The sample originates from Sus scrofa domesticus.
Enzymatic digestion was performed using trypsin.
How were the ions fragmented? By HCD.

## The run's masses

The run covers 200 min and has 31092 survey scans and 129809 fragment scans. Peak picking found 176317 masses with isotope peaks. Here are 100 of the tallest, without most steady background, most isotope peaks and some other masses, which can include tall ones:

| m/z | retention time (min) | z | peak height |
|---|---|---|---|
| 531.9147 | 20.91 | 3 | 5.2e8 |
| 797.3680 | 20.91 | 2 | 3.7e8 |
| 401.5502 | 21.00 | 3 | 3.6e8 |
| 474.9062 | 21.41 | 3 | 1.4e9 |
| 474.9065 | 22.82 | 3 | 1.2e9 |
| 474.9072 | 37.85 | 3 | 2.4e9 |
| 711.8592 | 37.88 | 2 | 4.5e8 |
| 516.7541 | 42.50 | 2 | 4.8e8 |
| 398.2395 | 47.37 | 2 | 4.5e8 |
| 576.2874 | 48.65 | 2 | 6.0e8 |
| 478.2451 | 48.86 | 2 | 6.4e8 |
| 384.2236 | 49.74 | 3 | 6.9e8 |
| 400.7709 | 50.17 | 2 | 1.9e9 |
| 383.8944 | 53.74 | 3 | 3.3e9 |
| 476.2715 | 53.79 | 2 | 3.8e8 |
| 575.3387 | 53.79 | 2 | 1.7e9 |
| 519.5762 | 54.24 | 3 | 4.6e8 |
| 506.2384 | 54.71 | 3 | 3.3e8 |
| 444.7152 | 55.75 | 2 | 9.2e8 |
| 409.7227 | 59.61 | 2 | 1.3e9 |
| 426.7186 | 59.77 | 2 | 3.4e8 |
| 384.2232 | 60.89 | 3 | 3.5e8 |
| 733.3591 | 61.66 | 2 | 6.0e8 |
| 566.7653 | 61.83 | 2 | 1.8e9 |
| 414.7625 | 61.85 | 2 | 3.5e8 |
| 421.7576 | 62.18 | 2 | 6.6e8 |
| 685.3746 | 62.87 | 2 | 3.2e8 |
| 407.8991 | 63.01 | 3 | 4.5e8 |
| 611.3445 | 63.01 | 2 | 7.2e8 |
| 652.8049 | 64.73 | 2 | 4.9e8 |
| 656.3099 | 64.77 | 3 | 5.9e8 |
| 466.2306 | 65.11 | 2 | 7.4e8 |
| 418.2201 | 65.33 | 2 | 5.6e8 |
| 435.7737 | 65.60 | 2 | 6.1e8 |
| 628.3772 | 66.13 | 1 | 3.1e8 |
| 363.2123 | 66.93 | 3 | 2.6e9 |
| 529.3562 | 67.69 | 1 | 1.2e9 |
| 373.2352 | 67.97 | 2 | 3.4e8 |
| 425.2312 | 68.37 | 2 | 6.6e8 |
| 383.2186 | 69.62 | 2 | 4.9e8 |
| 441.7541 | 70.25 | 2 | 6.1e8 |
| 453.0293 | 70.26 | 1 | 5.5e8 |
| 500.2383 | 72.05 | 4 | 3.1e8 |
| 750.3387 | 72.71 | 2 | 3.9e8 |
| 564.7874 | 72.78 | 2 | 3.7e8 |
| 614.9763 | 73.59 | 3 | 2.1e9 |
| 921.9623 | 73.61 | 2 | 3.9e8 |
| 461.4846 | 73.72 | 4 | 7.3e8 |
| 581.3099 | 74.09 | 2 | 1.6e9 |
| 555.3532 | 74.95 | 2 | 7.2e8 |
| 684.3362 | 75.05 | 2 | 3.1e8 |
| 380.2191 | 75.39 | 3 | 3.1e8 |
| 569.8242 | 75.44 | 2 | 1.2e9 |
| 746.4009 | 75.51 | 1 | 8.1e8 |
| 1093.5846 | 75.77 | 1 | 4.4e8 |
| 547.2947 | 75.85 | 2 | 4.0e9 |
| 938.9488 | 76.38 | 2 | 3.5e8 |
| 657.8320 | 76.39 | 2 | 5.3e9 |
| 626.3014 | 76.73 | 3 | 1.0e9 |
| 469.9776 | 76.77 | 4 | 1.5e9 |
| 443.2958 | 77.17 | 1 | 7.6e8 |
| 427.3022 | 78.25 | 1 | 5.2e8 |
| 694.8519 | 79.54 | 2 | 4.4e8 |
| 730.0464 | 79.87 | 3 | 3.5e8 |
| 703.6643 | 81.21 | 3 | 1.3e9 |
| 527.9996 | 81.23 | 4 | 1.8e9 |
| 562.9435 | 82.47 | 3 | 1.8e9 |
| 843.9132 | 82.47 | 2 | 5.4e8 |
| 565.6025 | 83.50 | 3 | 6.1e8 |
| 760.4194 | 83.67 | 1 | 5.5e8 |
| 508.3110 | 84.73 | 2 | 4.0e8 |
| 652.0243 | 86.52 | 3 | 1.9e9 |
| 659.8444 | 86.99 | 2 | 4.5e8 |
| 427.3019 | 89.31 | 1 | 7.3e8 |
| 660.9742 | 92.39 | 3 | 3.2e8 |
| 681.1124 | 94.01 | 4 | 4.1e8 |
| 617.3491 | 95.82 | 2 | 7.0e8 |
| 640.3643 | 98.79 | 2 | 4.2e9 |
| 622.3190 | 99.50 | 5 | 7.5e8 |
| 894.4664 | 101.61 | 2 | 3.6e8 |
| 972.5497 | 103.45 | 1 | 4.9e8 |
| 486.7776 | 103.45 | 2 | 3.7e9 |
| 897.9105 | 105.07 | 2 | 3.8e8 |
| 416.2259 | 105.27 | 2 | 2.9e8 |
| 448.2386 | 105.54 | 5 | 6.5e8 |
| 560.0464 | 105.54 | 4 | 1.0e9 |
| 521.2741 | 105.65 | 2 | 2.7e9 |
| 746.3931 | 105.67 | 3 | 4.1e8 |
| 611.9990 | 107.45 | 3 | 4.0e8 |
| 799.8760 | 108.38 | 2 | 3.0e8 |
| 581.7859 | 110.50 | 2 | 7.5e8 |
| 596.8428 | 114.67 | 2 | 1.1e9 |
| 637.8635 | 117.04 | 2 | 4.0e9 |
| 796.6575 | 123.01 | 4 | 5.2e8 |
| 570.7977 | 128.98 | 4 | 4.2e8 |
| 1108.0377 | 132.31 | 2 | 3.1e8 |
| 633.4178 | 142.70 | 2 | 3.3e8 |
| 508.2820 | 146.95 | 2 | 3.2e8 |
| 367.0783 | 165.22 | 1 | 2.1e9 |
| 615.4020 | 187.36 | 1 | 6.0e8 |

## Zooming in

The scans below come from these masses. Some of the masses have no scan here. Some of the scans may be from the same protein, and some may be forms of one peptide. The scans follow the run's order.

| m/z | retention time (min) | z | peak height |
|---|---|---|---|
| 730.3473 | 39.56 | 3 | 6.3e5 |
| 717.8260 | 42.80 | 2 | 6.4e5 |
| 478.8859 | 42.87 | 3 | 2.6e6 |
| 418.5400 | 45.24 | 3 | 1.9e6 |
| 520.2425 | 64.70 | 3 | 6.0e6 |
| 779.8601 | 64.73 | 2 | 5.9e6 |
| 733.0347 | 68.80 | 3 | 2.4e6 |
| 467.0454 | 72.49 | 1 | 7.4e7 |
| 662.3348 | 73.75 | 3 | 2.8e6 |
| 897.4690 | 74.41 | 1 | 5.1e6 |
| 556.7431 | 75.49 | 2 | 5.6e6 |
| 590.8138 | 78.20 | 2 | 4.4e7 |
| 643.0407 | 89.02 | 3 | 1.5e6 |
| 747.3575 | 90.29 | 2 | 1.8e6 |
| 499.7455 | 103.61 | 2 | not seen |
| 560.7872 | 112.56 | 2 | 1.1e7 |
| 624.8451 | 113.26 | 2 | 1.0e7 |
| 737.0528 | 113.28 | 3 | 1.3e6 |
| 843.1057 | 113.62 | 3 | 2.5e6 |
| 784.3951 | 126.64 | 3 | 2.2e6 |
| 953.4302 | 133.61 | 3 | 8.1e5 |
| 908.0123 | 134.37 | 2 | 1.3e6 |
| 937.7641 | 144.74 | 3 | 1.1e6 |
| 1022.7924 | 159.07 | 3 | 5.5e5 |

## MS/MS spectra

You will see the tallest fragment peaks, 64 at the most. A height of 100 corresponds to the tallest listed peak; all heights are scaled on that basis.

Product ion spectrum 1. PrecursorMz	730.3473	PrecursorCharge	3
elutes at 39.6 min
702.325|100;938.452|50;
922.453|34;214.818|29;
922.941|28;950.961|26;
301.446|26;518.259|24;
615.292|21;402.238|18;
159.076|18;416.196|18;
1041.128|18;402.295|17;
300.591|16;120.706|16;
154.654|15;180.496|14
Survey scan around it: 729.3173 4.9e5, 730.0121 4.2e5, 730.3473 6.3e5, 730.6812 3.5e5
Peaks accounted for: no assignments
Sequence: no reliable match

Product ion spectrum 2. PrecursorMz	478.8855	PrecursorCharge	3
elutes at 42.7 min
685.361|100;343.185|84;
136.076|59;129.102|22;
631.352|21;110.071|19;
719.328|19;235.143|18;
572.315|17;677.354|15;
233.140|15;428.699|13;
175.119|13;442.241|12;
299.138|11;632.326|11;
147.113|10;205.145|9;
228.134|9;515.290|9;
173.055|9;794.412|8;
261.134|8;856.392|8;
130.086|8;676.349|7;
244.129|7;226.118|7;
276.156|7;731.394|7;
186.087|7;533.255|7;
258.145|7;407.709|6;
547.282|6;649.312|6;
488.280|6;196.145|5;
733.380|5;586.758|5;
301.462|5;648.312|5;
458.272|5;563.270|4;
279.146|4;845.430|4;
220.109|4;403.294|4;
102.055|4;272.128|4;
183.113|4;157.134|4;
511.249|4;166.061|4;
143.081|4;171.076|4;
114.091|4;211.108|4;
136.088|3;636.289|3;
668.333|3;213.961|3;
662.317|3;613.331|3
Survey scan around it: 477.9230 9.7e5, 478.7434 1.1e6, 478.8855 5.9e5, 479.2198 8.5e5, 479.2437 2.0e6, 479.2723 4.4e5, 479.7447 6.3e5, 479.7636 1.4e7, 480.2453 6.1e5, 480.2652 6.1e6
Peaks accounted for:
ion	m/z
imm(E)	102.055
imm(H)	110.071
imm(Y)	136.076
y1	175.119
internal-SVG-H2O	226.118
a2	235.143
internal-SVG	244.129
y8²⁺	428.699
y5	547.282
y11²⁺	586.758
y12²⁺	636.289
y6	662.317
y7	719.328
y8	856.392
Sequence: YVANMHGDESVGR
ID confidence: 99%
Source protein: Carboxypeptidase M (CPM, A0A287AW11)

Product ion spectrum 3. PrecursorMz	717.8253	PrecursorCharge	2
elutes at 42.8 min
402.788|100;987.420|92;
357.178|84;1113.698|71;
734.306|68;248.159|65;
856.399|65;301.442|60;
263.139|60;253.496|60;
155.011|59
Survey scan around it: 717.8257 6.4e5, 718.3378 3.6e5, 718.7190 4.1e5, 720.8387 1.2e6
Peaks accounted for:
ion	m/z
b2	263.139
y8	856.399
y9	987.420
Sequence: YVANMHGDESVGR
ID confidence: 90%
Source protein: Carboxypeptidase M (CPM, A0A287AW11)

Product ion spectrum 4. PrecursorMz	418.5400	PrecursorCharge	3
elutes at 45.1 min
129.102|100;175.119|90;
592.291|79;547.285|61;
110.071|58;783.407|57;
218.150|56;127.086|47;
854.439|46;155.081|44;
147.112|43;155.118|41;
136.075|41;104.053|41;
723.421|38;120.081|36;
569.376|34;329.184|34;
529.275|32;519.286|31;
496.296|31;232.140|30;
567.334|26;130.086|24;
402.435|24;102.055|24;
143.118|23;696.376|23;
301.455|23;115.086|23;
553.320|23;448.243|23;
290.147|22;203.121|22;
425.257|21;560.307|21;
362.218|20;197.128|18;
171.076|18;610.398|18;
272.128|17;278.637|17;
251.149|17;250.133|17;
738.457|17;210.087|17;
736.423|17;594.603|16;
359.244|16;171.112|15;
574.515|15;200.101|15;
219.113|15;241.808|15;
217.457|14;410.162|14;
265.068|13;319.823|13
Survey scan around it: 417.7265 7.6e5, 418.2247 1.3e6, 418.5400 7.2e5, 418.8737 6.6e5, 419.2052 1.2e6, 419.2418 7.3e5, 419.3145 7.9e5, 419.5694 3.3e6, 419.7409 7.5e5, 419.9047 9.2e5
Peaks accounted for:
ion	m/z
imm(E)	102.055
imm(M)	104.053
imm(H)	110.071
a2	127.086
b2	155.081
y1	175.119
y3	359.244
y4	496.296
y5	567.334
y6	696.376
y7	783.407
y8	854.439
Sequence: GPGGMASEAHLAR
ID confidence: 99%
Source protein: Myoferlin (MYOF, A0A8D1DCJ4)

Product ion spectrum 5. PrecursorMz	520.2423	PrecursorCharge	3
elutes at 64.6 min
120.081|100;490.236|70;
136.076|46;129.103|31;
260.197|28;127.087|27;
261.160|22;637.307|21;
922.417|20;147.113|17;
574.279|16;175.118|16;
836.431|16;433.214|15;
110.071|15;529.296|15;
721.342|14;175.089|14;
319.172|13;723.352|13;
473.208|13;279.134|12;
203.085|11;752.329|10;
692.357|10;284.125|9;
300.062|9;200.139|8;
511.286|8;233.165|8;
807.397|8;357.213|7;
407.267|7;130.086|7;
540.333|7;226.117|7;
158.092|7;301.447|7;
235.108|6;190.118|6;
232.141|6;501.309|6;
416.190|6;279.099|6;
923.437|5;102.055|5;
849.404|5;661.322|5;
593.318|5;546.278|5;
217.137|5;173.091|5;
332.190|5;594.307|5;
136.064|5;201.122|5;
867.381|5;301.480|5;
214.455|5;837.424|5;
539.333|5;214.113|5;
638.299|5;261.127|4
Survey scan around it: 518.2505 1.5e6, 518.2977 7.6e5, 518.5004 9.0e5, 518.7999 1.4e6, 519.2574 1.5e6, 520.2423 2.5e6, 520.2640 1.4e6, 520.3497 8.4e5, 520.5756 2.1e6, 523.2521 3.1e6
Peaks accounted for:
ion	m/z
imm(F)	120.081
imm(Y)	136.076
y1-NH3	158.092
internal-TA	173.091
y1	175.118
y2	232.141
internal-AY	235.108
internal-YD	279.099
y3	319.172
b3	357.213
y4-NH3	416.190
y4	433.214
y5-NH3	473.208
y5	490.236
b5-H2O	511.286
b5	529.296
y6	637.307
b6	692.357
y7	752.329
b7	807.397
b8	922.417
Sequence: KLDTAYDDFGNSGR
ID confidence: 99%
Source protein: Dipeptidyl peptidase 1 (A0A8D1JRG7)

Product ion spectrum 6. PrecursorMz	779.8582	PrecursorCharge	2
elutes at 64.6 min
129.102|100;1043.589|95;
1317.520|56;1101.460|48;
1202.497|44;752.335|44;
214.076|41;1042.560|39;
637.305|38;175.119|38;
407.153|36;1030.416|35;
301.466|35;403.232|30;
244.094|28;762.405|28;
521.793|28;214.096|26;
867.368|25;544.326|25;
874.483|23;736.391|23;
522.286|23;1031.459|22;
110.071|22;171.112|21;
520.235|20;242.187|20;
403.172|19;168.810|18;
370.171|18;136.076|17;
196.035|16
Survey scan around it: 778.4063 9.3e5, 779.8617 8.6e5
Same neutral mass as scan 5, in a different charge state and at about the same time. Recurring here: scan 5's y1, y6 and y7.
Peaks accounted for:
ion	m/z
imm(Y)	136.076
y1	175.119
b2	242.187
y6	637.305
y7	752.335
y8	867.368
y9	1030.416
y10	1101.460
y11	1202.497
y12	1317.520
Sequence: KLDTAYDDFGNSGR
ID confidence: 99%
Source protein: Dipeptidyl peptidase 1 (A0A8D1JRG7)

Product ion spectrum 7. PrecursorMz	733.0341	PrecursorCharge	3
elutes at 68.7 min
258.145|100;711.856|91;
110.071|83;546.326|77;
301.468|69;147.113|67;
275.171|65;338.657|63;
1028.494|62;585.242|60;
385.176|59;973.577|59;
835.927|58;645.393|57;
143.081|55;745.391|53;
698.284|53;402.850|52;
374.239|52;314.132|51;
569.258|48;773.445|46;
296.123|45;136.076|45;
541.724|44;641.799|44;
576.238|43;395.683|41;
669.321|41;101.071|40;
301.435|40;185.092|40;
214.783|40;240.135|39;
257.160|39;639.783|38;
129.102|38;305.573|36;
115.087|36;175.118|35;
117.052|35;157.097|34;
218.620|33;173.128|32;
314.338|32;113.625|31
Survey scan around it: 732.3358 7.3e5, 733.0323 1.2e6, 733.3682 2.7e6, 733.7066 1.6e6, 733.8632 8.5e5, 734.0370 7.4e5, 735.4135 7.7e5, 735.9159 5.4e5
Peaks accounted for:
ion	m/z
imm(Q)	101.071
imm(H)	110.071
a2	115.087
y1-H2O	129.102
imm(Y)	136.076
b2	143.081
y1	147.113
b3	240.135
y2-H2O	257.160
y2-NH3	258.145
y2	275.171
internal-PSE-H2O	296.123
internal-PSE	314.132
y3	374.239
y5	546.326
y6	645.393
internal-PGHNYE	698.284
y7	773.445
y15²⁺	835.927
y9	973.577
Sequence: AAPSEAPGHNYESLQVTAVQK
ID confidence: 99%
Source protein: Delta(3,5)-Delta(2,4)-dienoyl-CoA isomerase, mitochondrial (A0A8D1XL17)

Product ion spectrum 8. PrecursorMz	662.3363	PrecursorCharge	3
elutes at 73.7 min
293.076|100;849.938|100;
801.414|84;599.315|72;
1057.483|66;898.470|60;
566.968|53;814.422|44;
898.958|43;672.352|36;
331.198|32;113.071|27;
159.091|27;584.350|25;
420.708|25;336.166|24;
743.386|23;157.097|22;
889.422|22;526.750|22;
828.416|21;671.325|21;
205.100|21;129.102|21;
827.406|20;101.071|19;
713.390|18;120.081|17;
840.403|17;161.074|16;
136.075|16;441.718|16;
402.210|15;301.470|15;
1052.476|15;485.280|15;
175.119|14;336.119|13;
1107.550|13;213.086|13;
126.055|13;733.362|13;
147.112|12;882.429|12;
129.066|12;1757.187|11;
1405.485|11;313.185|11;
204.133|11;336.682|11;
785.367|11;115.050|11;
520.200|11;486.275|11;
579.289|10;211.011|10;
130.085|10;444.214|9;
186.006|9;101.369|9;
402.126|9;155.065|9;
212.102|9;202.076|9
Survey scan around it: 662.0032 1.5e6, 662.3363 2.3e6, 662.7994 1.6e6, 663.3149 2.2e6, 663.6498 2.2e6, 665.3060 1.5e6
Peaks accounted for:
ion	m/z
y1-H2O	129.102
y1-NH3	130.085
y1	147.112
y6²⁺	336.682
b5	485.280
b6	584.350
y6	672.352
b7	713.390
y7	743.386
y8	814.422
b8	828.416
b10	1057.483
Sequence: RGSIAVEDNDIAAPVEEAK selected as M+1
ID confidence: 99%
Source protein: Pseudouridylate synthase 7 homolog (PUS7, A0A8D0M5B8)

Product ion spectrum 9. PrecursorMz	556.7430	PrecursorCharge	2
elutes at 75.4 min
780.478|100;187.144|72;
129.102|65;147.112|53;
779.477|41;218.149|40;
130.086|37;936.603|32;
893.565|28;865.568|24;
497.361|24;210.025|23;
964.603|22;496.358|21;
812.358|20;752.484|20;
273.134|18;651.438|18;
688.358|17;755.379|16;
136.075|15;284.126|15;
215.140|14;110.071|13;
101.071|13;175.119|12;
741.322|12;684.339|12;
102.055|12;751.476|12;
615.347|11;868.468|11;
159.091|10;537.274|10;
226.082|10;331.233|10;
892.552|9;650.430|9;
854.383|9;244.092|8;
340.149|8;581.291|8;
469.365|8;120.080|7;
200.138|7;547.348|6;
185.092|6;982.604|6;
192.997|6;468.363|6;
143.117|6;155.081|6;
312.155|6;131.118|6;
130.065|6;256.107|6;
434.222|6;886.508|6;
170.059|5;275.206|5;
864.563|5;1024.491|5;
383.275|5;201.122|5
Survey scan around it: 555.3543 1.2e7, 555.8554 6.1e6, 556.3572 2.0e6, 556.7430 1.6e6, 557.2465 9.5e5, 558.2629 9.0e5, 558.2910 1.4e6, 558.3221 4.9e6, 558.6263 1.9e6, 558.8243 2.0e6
Peaks accounted for:
ion	m/z
imm(E)	102.055
imm(F)	120.080
y1-H2O	129.102
y1-NH3	130.086
y1	147.112
imm(W)	159.091
a2	273.134
y4	434.222
y5	581.291
y6	741.322
y7	812.358
Sequence: NWAC[Carbamidomethyl]FTGEK
ID confidence: 99%
Source protein: Dipeptidyl peptidase 1 (A0A8D1JRG7)

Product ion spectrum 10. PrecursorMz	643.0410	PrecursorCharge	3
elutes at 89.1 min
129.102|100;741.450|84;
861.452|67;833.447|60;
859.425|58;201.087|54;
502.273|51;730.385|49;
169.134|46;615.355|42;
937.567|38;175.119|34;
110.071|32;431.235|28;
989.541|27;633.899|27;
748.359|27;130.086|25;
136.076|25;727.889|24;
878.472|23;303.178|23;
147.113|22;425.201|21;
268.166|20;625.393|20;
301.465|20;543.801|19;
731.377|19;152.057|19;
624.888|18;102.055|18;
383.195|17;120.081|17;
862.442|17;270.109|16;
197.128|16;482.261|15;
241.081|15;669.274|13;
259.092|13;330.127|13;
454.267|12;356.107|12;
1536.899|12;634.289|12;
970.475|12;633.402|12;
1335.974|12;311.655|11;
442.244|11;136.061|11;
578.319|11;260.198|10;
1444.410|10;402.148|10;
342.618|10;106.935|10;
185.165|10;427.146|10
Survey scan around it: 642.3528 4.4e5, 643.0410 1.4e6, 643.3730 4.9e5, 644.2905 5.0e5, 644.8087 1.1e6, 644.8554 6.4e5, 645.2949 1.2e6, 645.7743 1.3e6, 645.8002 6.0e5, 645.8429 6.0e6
Peaks accounted for:
ion	m/z
imm(E)	102.055
y1-H2O	129.102
y1-NH3	130.086
imm(Y)	136.076
y1	147.113
y2	260.198
internal-PGD	270.109
internal-PGDL	383.195
b7²⁺	431.235
internal-PGDLV	482.261
b9²⁺	543.801
b13²⁺	727.889
y7	741.450
b6	748.359
a7	833.447
b7	861.452
y9	937.567
b8	989.541
Sequence: RIEEYGLKPVPGDLVLK selected as M+1
ID confidence: 99%
Source protein: Pseudouridylate synthase 7 homolog (PUS7, A0A8D0M5B8)

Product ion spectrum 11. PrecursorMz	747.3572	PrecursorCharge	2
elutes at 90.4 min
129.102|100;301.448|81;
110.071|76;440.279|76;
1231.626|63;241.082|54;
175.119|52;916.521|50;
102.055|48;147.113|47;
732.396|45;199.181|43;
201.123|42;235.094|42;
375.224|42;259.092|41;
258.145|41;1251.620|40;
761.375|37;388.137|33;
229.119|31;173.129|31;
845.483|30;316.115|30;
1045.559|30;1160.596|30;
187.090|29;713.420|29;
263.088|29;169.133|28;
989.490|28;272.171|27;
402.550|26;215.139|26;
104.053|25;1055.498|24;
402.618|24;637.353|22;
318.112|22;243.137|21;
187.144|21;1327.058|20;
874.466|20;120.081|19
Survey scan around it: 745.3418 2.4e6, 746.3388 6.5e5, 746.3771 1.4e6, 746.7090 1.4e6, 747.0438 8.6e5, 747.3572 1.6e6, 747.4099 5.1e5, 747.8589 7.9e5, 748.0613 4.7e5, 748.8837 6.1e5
Peaks accounted for:
ion	m/z
imm(E)	102.055
imm(M)	104.053
y1	175.119
a2	235.094
internal-SGL	258.145
b2	263.088
b3-H2O	316.115
internal-MAD	318.112
y7	732.396
y8	845.483
y9	916.521
y10	1045.559
y11	1160.596
y12	1231.626
Sequence: MMADEALNSGLVSR
ID confidence: 99%
Source protein: Delta(3,5)-Delta(2,4)-dienoyl-CoA isomerase, mitochondrial (A0A8D1XL17)

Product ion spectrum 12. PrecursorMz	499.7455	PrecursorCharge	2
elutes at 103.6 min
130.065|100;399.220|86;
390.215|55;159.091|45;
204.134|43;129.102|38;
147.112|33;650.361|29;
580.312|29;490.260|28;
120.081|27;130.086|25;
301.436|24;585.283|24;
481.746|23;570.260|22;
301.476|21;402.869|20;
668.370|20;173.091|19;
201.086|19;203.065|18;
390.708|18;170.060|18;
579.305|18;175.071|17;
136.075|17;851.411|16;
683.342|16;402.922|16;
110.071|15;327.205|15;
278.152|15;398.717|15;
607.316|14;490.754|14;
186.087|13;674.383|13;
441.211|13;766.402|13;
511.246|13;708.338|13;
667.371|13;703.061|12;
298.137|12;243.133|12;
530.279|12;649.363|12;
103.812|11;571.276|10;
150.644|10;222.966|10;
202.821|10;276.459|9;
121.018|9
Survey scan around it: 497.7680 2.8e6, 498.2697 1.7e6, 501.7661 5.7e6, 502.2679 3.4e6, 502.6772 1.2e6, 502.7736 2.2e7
Peaks accounted for:
ion	m/z
y1-H2O	129.102
y1-NH3	130.086
imm(Y)	136.075
y1	147.112
a2	175.071
b2	203.065
y2	278.152
b3-H2O	298.137
y6²⁺	398.717
y3	441.211
y4	570.260
y5	683.342
Sequence: DSLLEYMK
ID confidence: 99%
Source protein: Carboxypeptidase M (CPM, A0A287AW11)

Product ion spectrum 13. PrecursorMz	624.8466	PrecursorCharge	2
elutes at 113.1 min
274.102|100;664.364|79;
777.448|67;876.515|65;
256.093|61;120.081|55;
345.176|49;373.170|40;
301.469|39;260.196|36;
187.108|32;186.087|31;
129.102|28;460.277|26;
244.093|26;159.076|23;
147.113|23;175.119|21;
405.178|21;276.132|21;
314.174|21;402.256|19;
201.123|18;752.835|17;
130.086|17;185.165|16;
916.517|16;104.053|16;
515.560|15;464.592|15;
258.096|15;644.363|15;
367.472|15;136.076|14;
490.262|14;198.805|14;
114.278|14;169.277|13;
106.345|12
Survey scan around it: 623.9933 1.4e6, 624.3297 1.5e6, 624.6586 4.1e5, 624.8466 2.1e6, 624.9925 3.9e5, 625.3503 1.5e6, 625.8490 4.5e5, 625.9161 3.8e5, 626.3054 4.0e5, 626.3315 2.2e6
Peaks accounted for:
ion	m/z
imm(F)	120.081
y1-H2O	129.102
y1-NH3	130.086
y1	147.113
b2	159.076
b3-H2O	256.093
y2	260.196
b3	274.102
internal-GFA	276.132
a4	345.176
b4	373.170
internal-GFAE	405.178
y4	460.277
y6	664.364
y7	777.448
y8	876.515
Sequence: ASDVVLGFAELK
ID confidence: 99%
Source protein: Galactose mutarotase (GALM, Q9GKX6)

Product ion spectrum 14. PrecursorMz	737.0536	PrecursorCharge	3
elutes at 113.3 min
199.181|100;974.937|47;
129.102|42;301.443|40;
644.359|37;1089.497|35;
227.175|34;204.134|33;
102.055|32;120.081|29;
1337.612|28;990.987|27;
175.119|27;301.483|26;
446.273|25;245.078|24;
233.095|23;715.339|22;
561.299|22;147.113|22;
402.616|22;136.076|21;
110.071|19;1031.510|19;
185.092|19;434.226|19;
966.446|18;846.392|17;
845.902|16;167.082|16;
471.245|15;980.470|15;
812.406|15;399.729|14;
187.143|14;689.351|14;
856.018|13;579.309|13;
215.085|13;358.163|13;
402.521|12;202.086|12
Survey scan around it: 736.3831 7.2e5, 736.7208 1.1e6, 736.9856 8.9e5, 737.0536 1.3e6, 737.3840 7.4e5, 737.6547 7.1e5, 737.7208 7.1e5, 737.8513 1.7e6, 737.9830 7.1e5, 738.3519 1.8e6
Peaks accounted for:
ion	m/z
imm(E)	102.055
y1-H2O	129.102
imm(Y)	136.076
y1	147.113
a2	199.181
y2	204.134
b2	227.175
internal-IDE	358.163
y4	434.226
b4	471.245
y6	644.359
y14²⁺	812.406
y17²⁺	990.987
Sequence: LIDEITEDTRYTLPLTEGK selected as M+2
ID confidence: 90%
Source protein: Myoferlin (MYOF, A0A8D1DCJ4)

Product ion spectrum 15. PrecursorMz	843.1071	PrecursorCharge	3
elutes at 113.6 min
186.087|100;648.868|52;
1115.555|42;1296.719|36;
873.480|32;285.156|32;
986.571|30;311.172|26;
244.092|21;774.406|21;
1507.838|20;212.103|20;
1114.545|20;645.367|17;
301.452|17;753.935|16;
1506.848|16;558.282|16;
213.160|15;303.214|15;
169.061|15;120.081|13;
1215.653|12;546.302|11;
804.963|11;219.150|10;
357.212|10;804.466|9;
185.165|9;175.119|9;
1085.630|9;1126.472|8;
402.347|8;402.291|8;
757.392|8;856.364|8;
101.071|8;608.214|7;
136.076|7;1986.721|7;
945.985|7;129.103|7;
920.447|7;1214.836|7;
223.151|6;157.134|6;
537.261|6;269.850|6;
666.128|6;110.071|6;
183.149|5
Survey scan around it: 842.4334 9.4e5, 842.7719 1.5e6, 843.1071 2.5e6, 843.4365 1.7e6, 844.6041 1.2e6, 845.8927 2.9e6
Peaks accounted for:
ion	m/z
imm(Q)	101.071
imm(F)	120.081
y1-H2O	129.103
b2-NH3	169.061
internal-VI-CO	185.165
b2	186.087
internal-PN	212.103
internal-VI	213.160
internal-DQ	244.092
b3	285.156
y2	303.214
internal-PNV	311.172
y4	546.302
y5	645.367
y11²⁺	648.868
y13²⁺	753.935
y6-NH3	757.392
y6	774.406
y14²⁺	804.466
y14²⁺ iso1	804.963
y7	873.480
y8	986.571
y9	1085.630
y11	1296.719
y13	1506.848
Sequence: GQVFDQNETPLPNVIVEVQDRK selected as M+2
ID confidence: 98%
Source protein: Carboxypeptidase M (CPM, A0A287AW11)

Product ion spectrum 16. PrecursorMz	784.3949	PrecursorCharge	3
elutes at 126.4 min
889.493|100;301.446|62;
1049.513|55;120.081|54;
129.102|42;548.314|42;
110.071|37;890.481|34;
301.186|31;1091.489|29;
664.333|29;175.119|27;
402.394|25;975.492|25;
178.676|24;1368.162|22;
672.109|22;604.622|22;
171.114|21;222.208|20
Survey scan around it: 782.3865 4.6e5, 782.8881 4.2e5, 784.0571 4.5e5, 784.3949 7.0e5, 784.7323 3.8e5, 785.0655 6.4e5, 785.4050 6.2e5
Peaks accounted for:
ion	m/z
imm(H)	110.071
y1	175.119
y4	548.314
b6	664.333
y7	889.493
y8	1049.513
b10	1091.489
Sequence: GQLDHIPESNPLC[Carbamidomethyl]PMIPLYR selected as M+1
ID confidence: 90%
Source protein: Carboxypeptidase M (CPM, A0A287AW11)

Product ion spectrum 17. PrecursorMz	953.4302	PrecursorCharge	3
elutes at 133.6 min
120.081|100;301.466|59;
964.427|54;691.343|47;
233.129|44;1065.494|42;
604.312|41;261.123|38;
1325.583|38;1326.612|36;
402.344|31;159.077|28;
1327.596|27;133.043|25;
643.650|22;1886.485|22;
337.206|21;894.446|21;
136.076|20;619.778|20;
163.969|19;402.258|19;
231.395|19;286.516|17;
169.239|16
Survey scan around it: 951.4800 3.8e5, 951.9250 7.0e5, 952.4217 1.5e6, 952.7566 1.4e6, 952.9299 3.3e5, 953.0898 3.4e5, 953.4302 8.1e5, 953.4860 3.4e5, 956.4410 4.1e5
Peaks accounted for:
ion	m/z
imm(F)	120.081
imm(C(cam))	133.043
imm(Y)	136.076
internal-TG	159.077
internal-PY-CO	233.129
internal-PY	261.123
y5	604.312
y6	691.343
b8	894.446
y9	964.427
y10	1065.494
y12	1325.583
Sequence: YAQDFGLVEEAC[Carbamidomethyl]FPYTGTDSPC[Carbamidomethyl]TVK selected as M+3
ID confidence: 90%
Source protein: Dipeptidyl peptidase 1 (A0A8D1JRG7)

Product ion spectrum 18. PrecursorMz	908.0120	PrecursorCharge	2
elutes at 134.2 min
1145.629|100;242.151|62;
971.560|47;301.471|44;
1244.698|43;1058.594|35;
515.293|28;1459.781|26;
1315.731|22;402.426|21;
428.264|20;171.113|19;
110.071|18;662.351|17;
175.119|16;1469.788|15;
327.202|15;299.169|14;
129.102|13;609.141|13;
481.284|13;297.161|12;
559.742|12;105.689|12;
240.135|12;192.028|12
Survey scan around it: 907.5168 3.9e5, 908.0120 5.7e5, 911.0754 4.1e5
Peaks accounted for:
ion	m/z
b2	171.113
y1	175.119
b3	242.151
y4	428.264
b6-H2O	481.284
y5	515.293
y6	662.351
y9	971.560
y10	1058.594
y11	1145.629
y12	1244.698
y13	1315.731
y15	1459.781
Sequence: GLALGSAVSSPVLFSPVGR selected as M+1
ID confidence: 99%
Source protein: Nuclear pore complex protein Nup133 (NUP133, A0A5G2QBV2)

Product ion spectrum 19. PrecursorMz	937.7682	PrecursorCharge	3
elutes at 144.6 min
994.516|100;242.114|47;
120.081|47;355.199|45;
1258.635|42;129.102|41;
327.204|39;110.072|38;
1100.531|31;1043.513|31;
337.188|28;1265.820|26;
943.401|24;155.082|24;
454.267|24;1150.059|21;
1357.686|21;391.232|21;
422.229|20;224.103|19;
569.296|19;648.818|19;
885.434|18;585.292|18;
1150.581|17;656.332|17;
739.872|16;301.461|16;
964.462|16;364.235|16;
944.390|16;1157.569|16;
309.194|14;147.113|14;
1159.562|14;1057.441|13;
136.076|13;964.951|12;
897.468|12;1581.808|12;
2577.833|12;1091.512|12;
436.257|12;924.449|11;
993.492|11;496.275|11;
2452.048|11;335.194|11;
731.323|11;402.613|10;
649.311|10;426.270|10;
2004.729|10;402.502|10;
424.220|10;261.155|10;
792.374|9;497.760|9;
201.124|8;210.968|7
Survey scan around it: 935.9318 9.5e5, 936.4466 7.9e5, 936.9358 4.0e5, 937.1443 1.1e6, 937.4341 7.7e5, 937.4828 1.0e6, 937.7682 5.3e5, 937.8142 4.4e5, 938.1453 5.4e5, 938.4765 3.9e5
Peaks accounted for:
ion	m/z
imm(H)	110.072
imm(F)	120.081
y1-H2O	129.102
imm(Y)	136.076
y1	147.113
y2	261.155
b3	364.235
y3	424.220
y5	731.323
b8	924.449
y7	943.401
y8	1057.441
Sequence: IHIMPSMNPDGFEAVLNPDC[Carbamidomethyl]FYNK selected as M+2
ID confidence: 90%
Source protein: Carboxypeptidase M (CPM, A0A287AW11)

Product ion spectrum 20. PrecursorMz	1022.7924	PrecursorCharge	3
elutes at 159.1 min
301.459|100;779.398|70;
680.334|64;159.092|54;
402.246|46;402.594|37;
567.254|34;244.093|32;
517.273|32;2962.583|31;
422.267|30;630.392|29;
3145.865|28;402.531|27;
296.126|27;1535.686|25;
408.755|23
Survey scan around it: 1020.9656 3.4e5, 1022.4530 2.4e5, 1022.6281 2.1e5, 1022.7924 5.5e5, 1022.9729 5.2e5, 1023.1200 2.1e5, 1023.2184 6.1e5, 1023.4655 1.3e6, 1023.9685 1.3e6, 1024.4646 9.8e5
Peaks accounted for:
ion	m/z
imm(W)	159.092
y3	402.246
y4	517.273
internal-PPGWE	567.254
y5	680.334
y6	779.398
Sequence: AASPSELTC[Carbamidomethyl]PPGWEWEDDAWVYDINR selected as M+2
ID confidence: 60%
Source protein: Myoferlin (MYOF, A0A8D1DCJ4), if the peptide is right

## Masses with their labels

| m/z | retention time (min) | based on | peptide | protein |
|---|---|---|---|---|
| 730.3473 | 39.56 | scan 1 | unknown | - |
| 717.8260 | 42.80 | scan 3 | YVANMHGDESVGR | CPM |
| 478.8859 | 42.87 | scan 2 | YVANMHGDESVGR | CPM |
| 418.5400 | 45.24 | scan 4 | GPGGMASEAHLAR | MYOF |
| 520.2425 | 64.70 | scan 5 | KLDTAYDDFGNSGR | Dipeptidyl peptidase 1 (A0A8D1JRG7) |
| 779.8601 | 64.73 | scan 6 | KLDTAYDDFGNSGR | Dipeptidyl peptidase 1 (A0A8D1JRG7) |
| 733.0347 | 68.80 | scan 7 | AAPSEAPGHNYESLQVTAVQK | Delta(3,5)-Delta(2,4)-dienoyl-CoA isomerase, mitochondrial (A0A8D1XL17) |
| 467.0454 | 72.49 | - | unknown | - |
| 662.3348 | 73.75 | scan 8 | RGSIAVEDNDIAAPVEEAK selected as M+1 | PUS7 |
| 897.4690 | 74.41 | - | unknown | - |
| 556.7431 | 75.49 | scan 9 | NWAC[Carbamidomethyl]FTGEK | Dipeptidyl peptidase 1 (A0A8D1JRG7) |
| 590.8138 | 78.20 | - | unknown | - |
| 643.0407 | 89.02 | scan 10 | RIEEYGLKPVPGDLVLK selected as M+1 | PUS7 |
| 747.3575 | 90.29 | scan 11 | MMADEALNSGLVSR | Delta(3,5)-Delta(2,4)-dienoyl-CoA isomerase, mitochondrial (A0A8D1XL17) |
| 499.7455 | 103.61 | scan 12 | DSLLEYMK | CPM |
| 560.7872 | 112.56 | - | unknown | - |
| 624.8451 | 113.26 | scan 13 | ASDVVLGFAELK | GALM |
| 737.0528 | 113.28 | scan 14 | LIDEITEDTRYTLPLTEGK selected as M+2 | MYOF |
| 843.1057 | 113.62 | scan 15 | GQVFDQNETPLPNVIVEVQDRK selected as M+2 | CPM |
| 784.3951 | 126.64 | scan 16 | GQLDHIPESNPLC[Carbamidomethyl]PMIPLYR selected as M+1 | CPM |
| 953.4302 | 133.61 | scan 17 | YAQDFGLVEEAC[Carbamidomethyl]FPYTGTDSPC[Carbamidomethyl]TVK selected as M+3 | Dipeptidyl peptidase 1 (A0A8D1JRG7) |
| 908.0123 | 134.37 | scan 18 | GLALGSAVSSPVLFSPVGR selected as M+1 | NUP133 |
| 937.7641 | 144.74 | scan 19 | IHIMPSMNPDGFEAVLNPDC[Carbamidomethyl]FYNK selected as M+2 | CPM |
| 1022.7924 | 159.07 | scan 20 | AASPSELTC[Carbamidomethyl]PPGWEWEDDAWVYDINR selected as M+2 (uncertain) | MYOF, if the peptide is right |

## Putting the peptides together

- Scans 2, 3, 12, 15, 16 and 19: 5 peptides of Carboxypeptidase M (CPM, A0A287AW11). These scans cover residues 135-147, 176-199, 359-366, 374-395 and 455-474 of its 500 residues.
- Scans 4 and 14: 2 peptides of Myoferlin (MYOF, A0A8D1DCJ4). These scans cover residues 168-180 and 694-712 of its 2182 residues. Scan 20 may belong here too.
- Scans 5, 6, 9 and 17: 3 peptides of Dipeptidyl peptidase 1 (A0A8D1JRG7). These scans cover residues 70-83, 133-141 and 312-336 of its 465 residues.
- Scans 7 and 11: 2 peptides of Delta(3,5)-Delta(2,4)-dienoyl-CoA isomerase, mitochondrial (A0A8D1XL17). These scans cover residues 85-105 and 273-286 of its 369 residues.
- Scans 8 and 10: 2 peptides of Pseudouridylate synthase 7 homolog (PUS7, A0A8D0M5B8). These scans cover residues 60-78 and 550-566 of its 720 residues.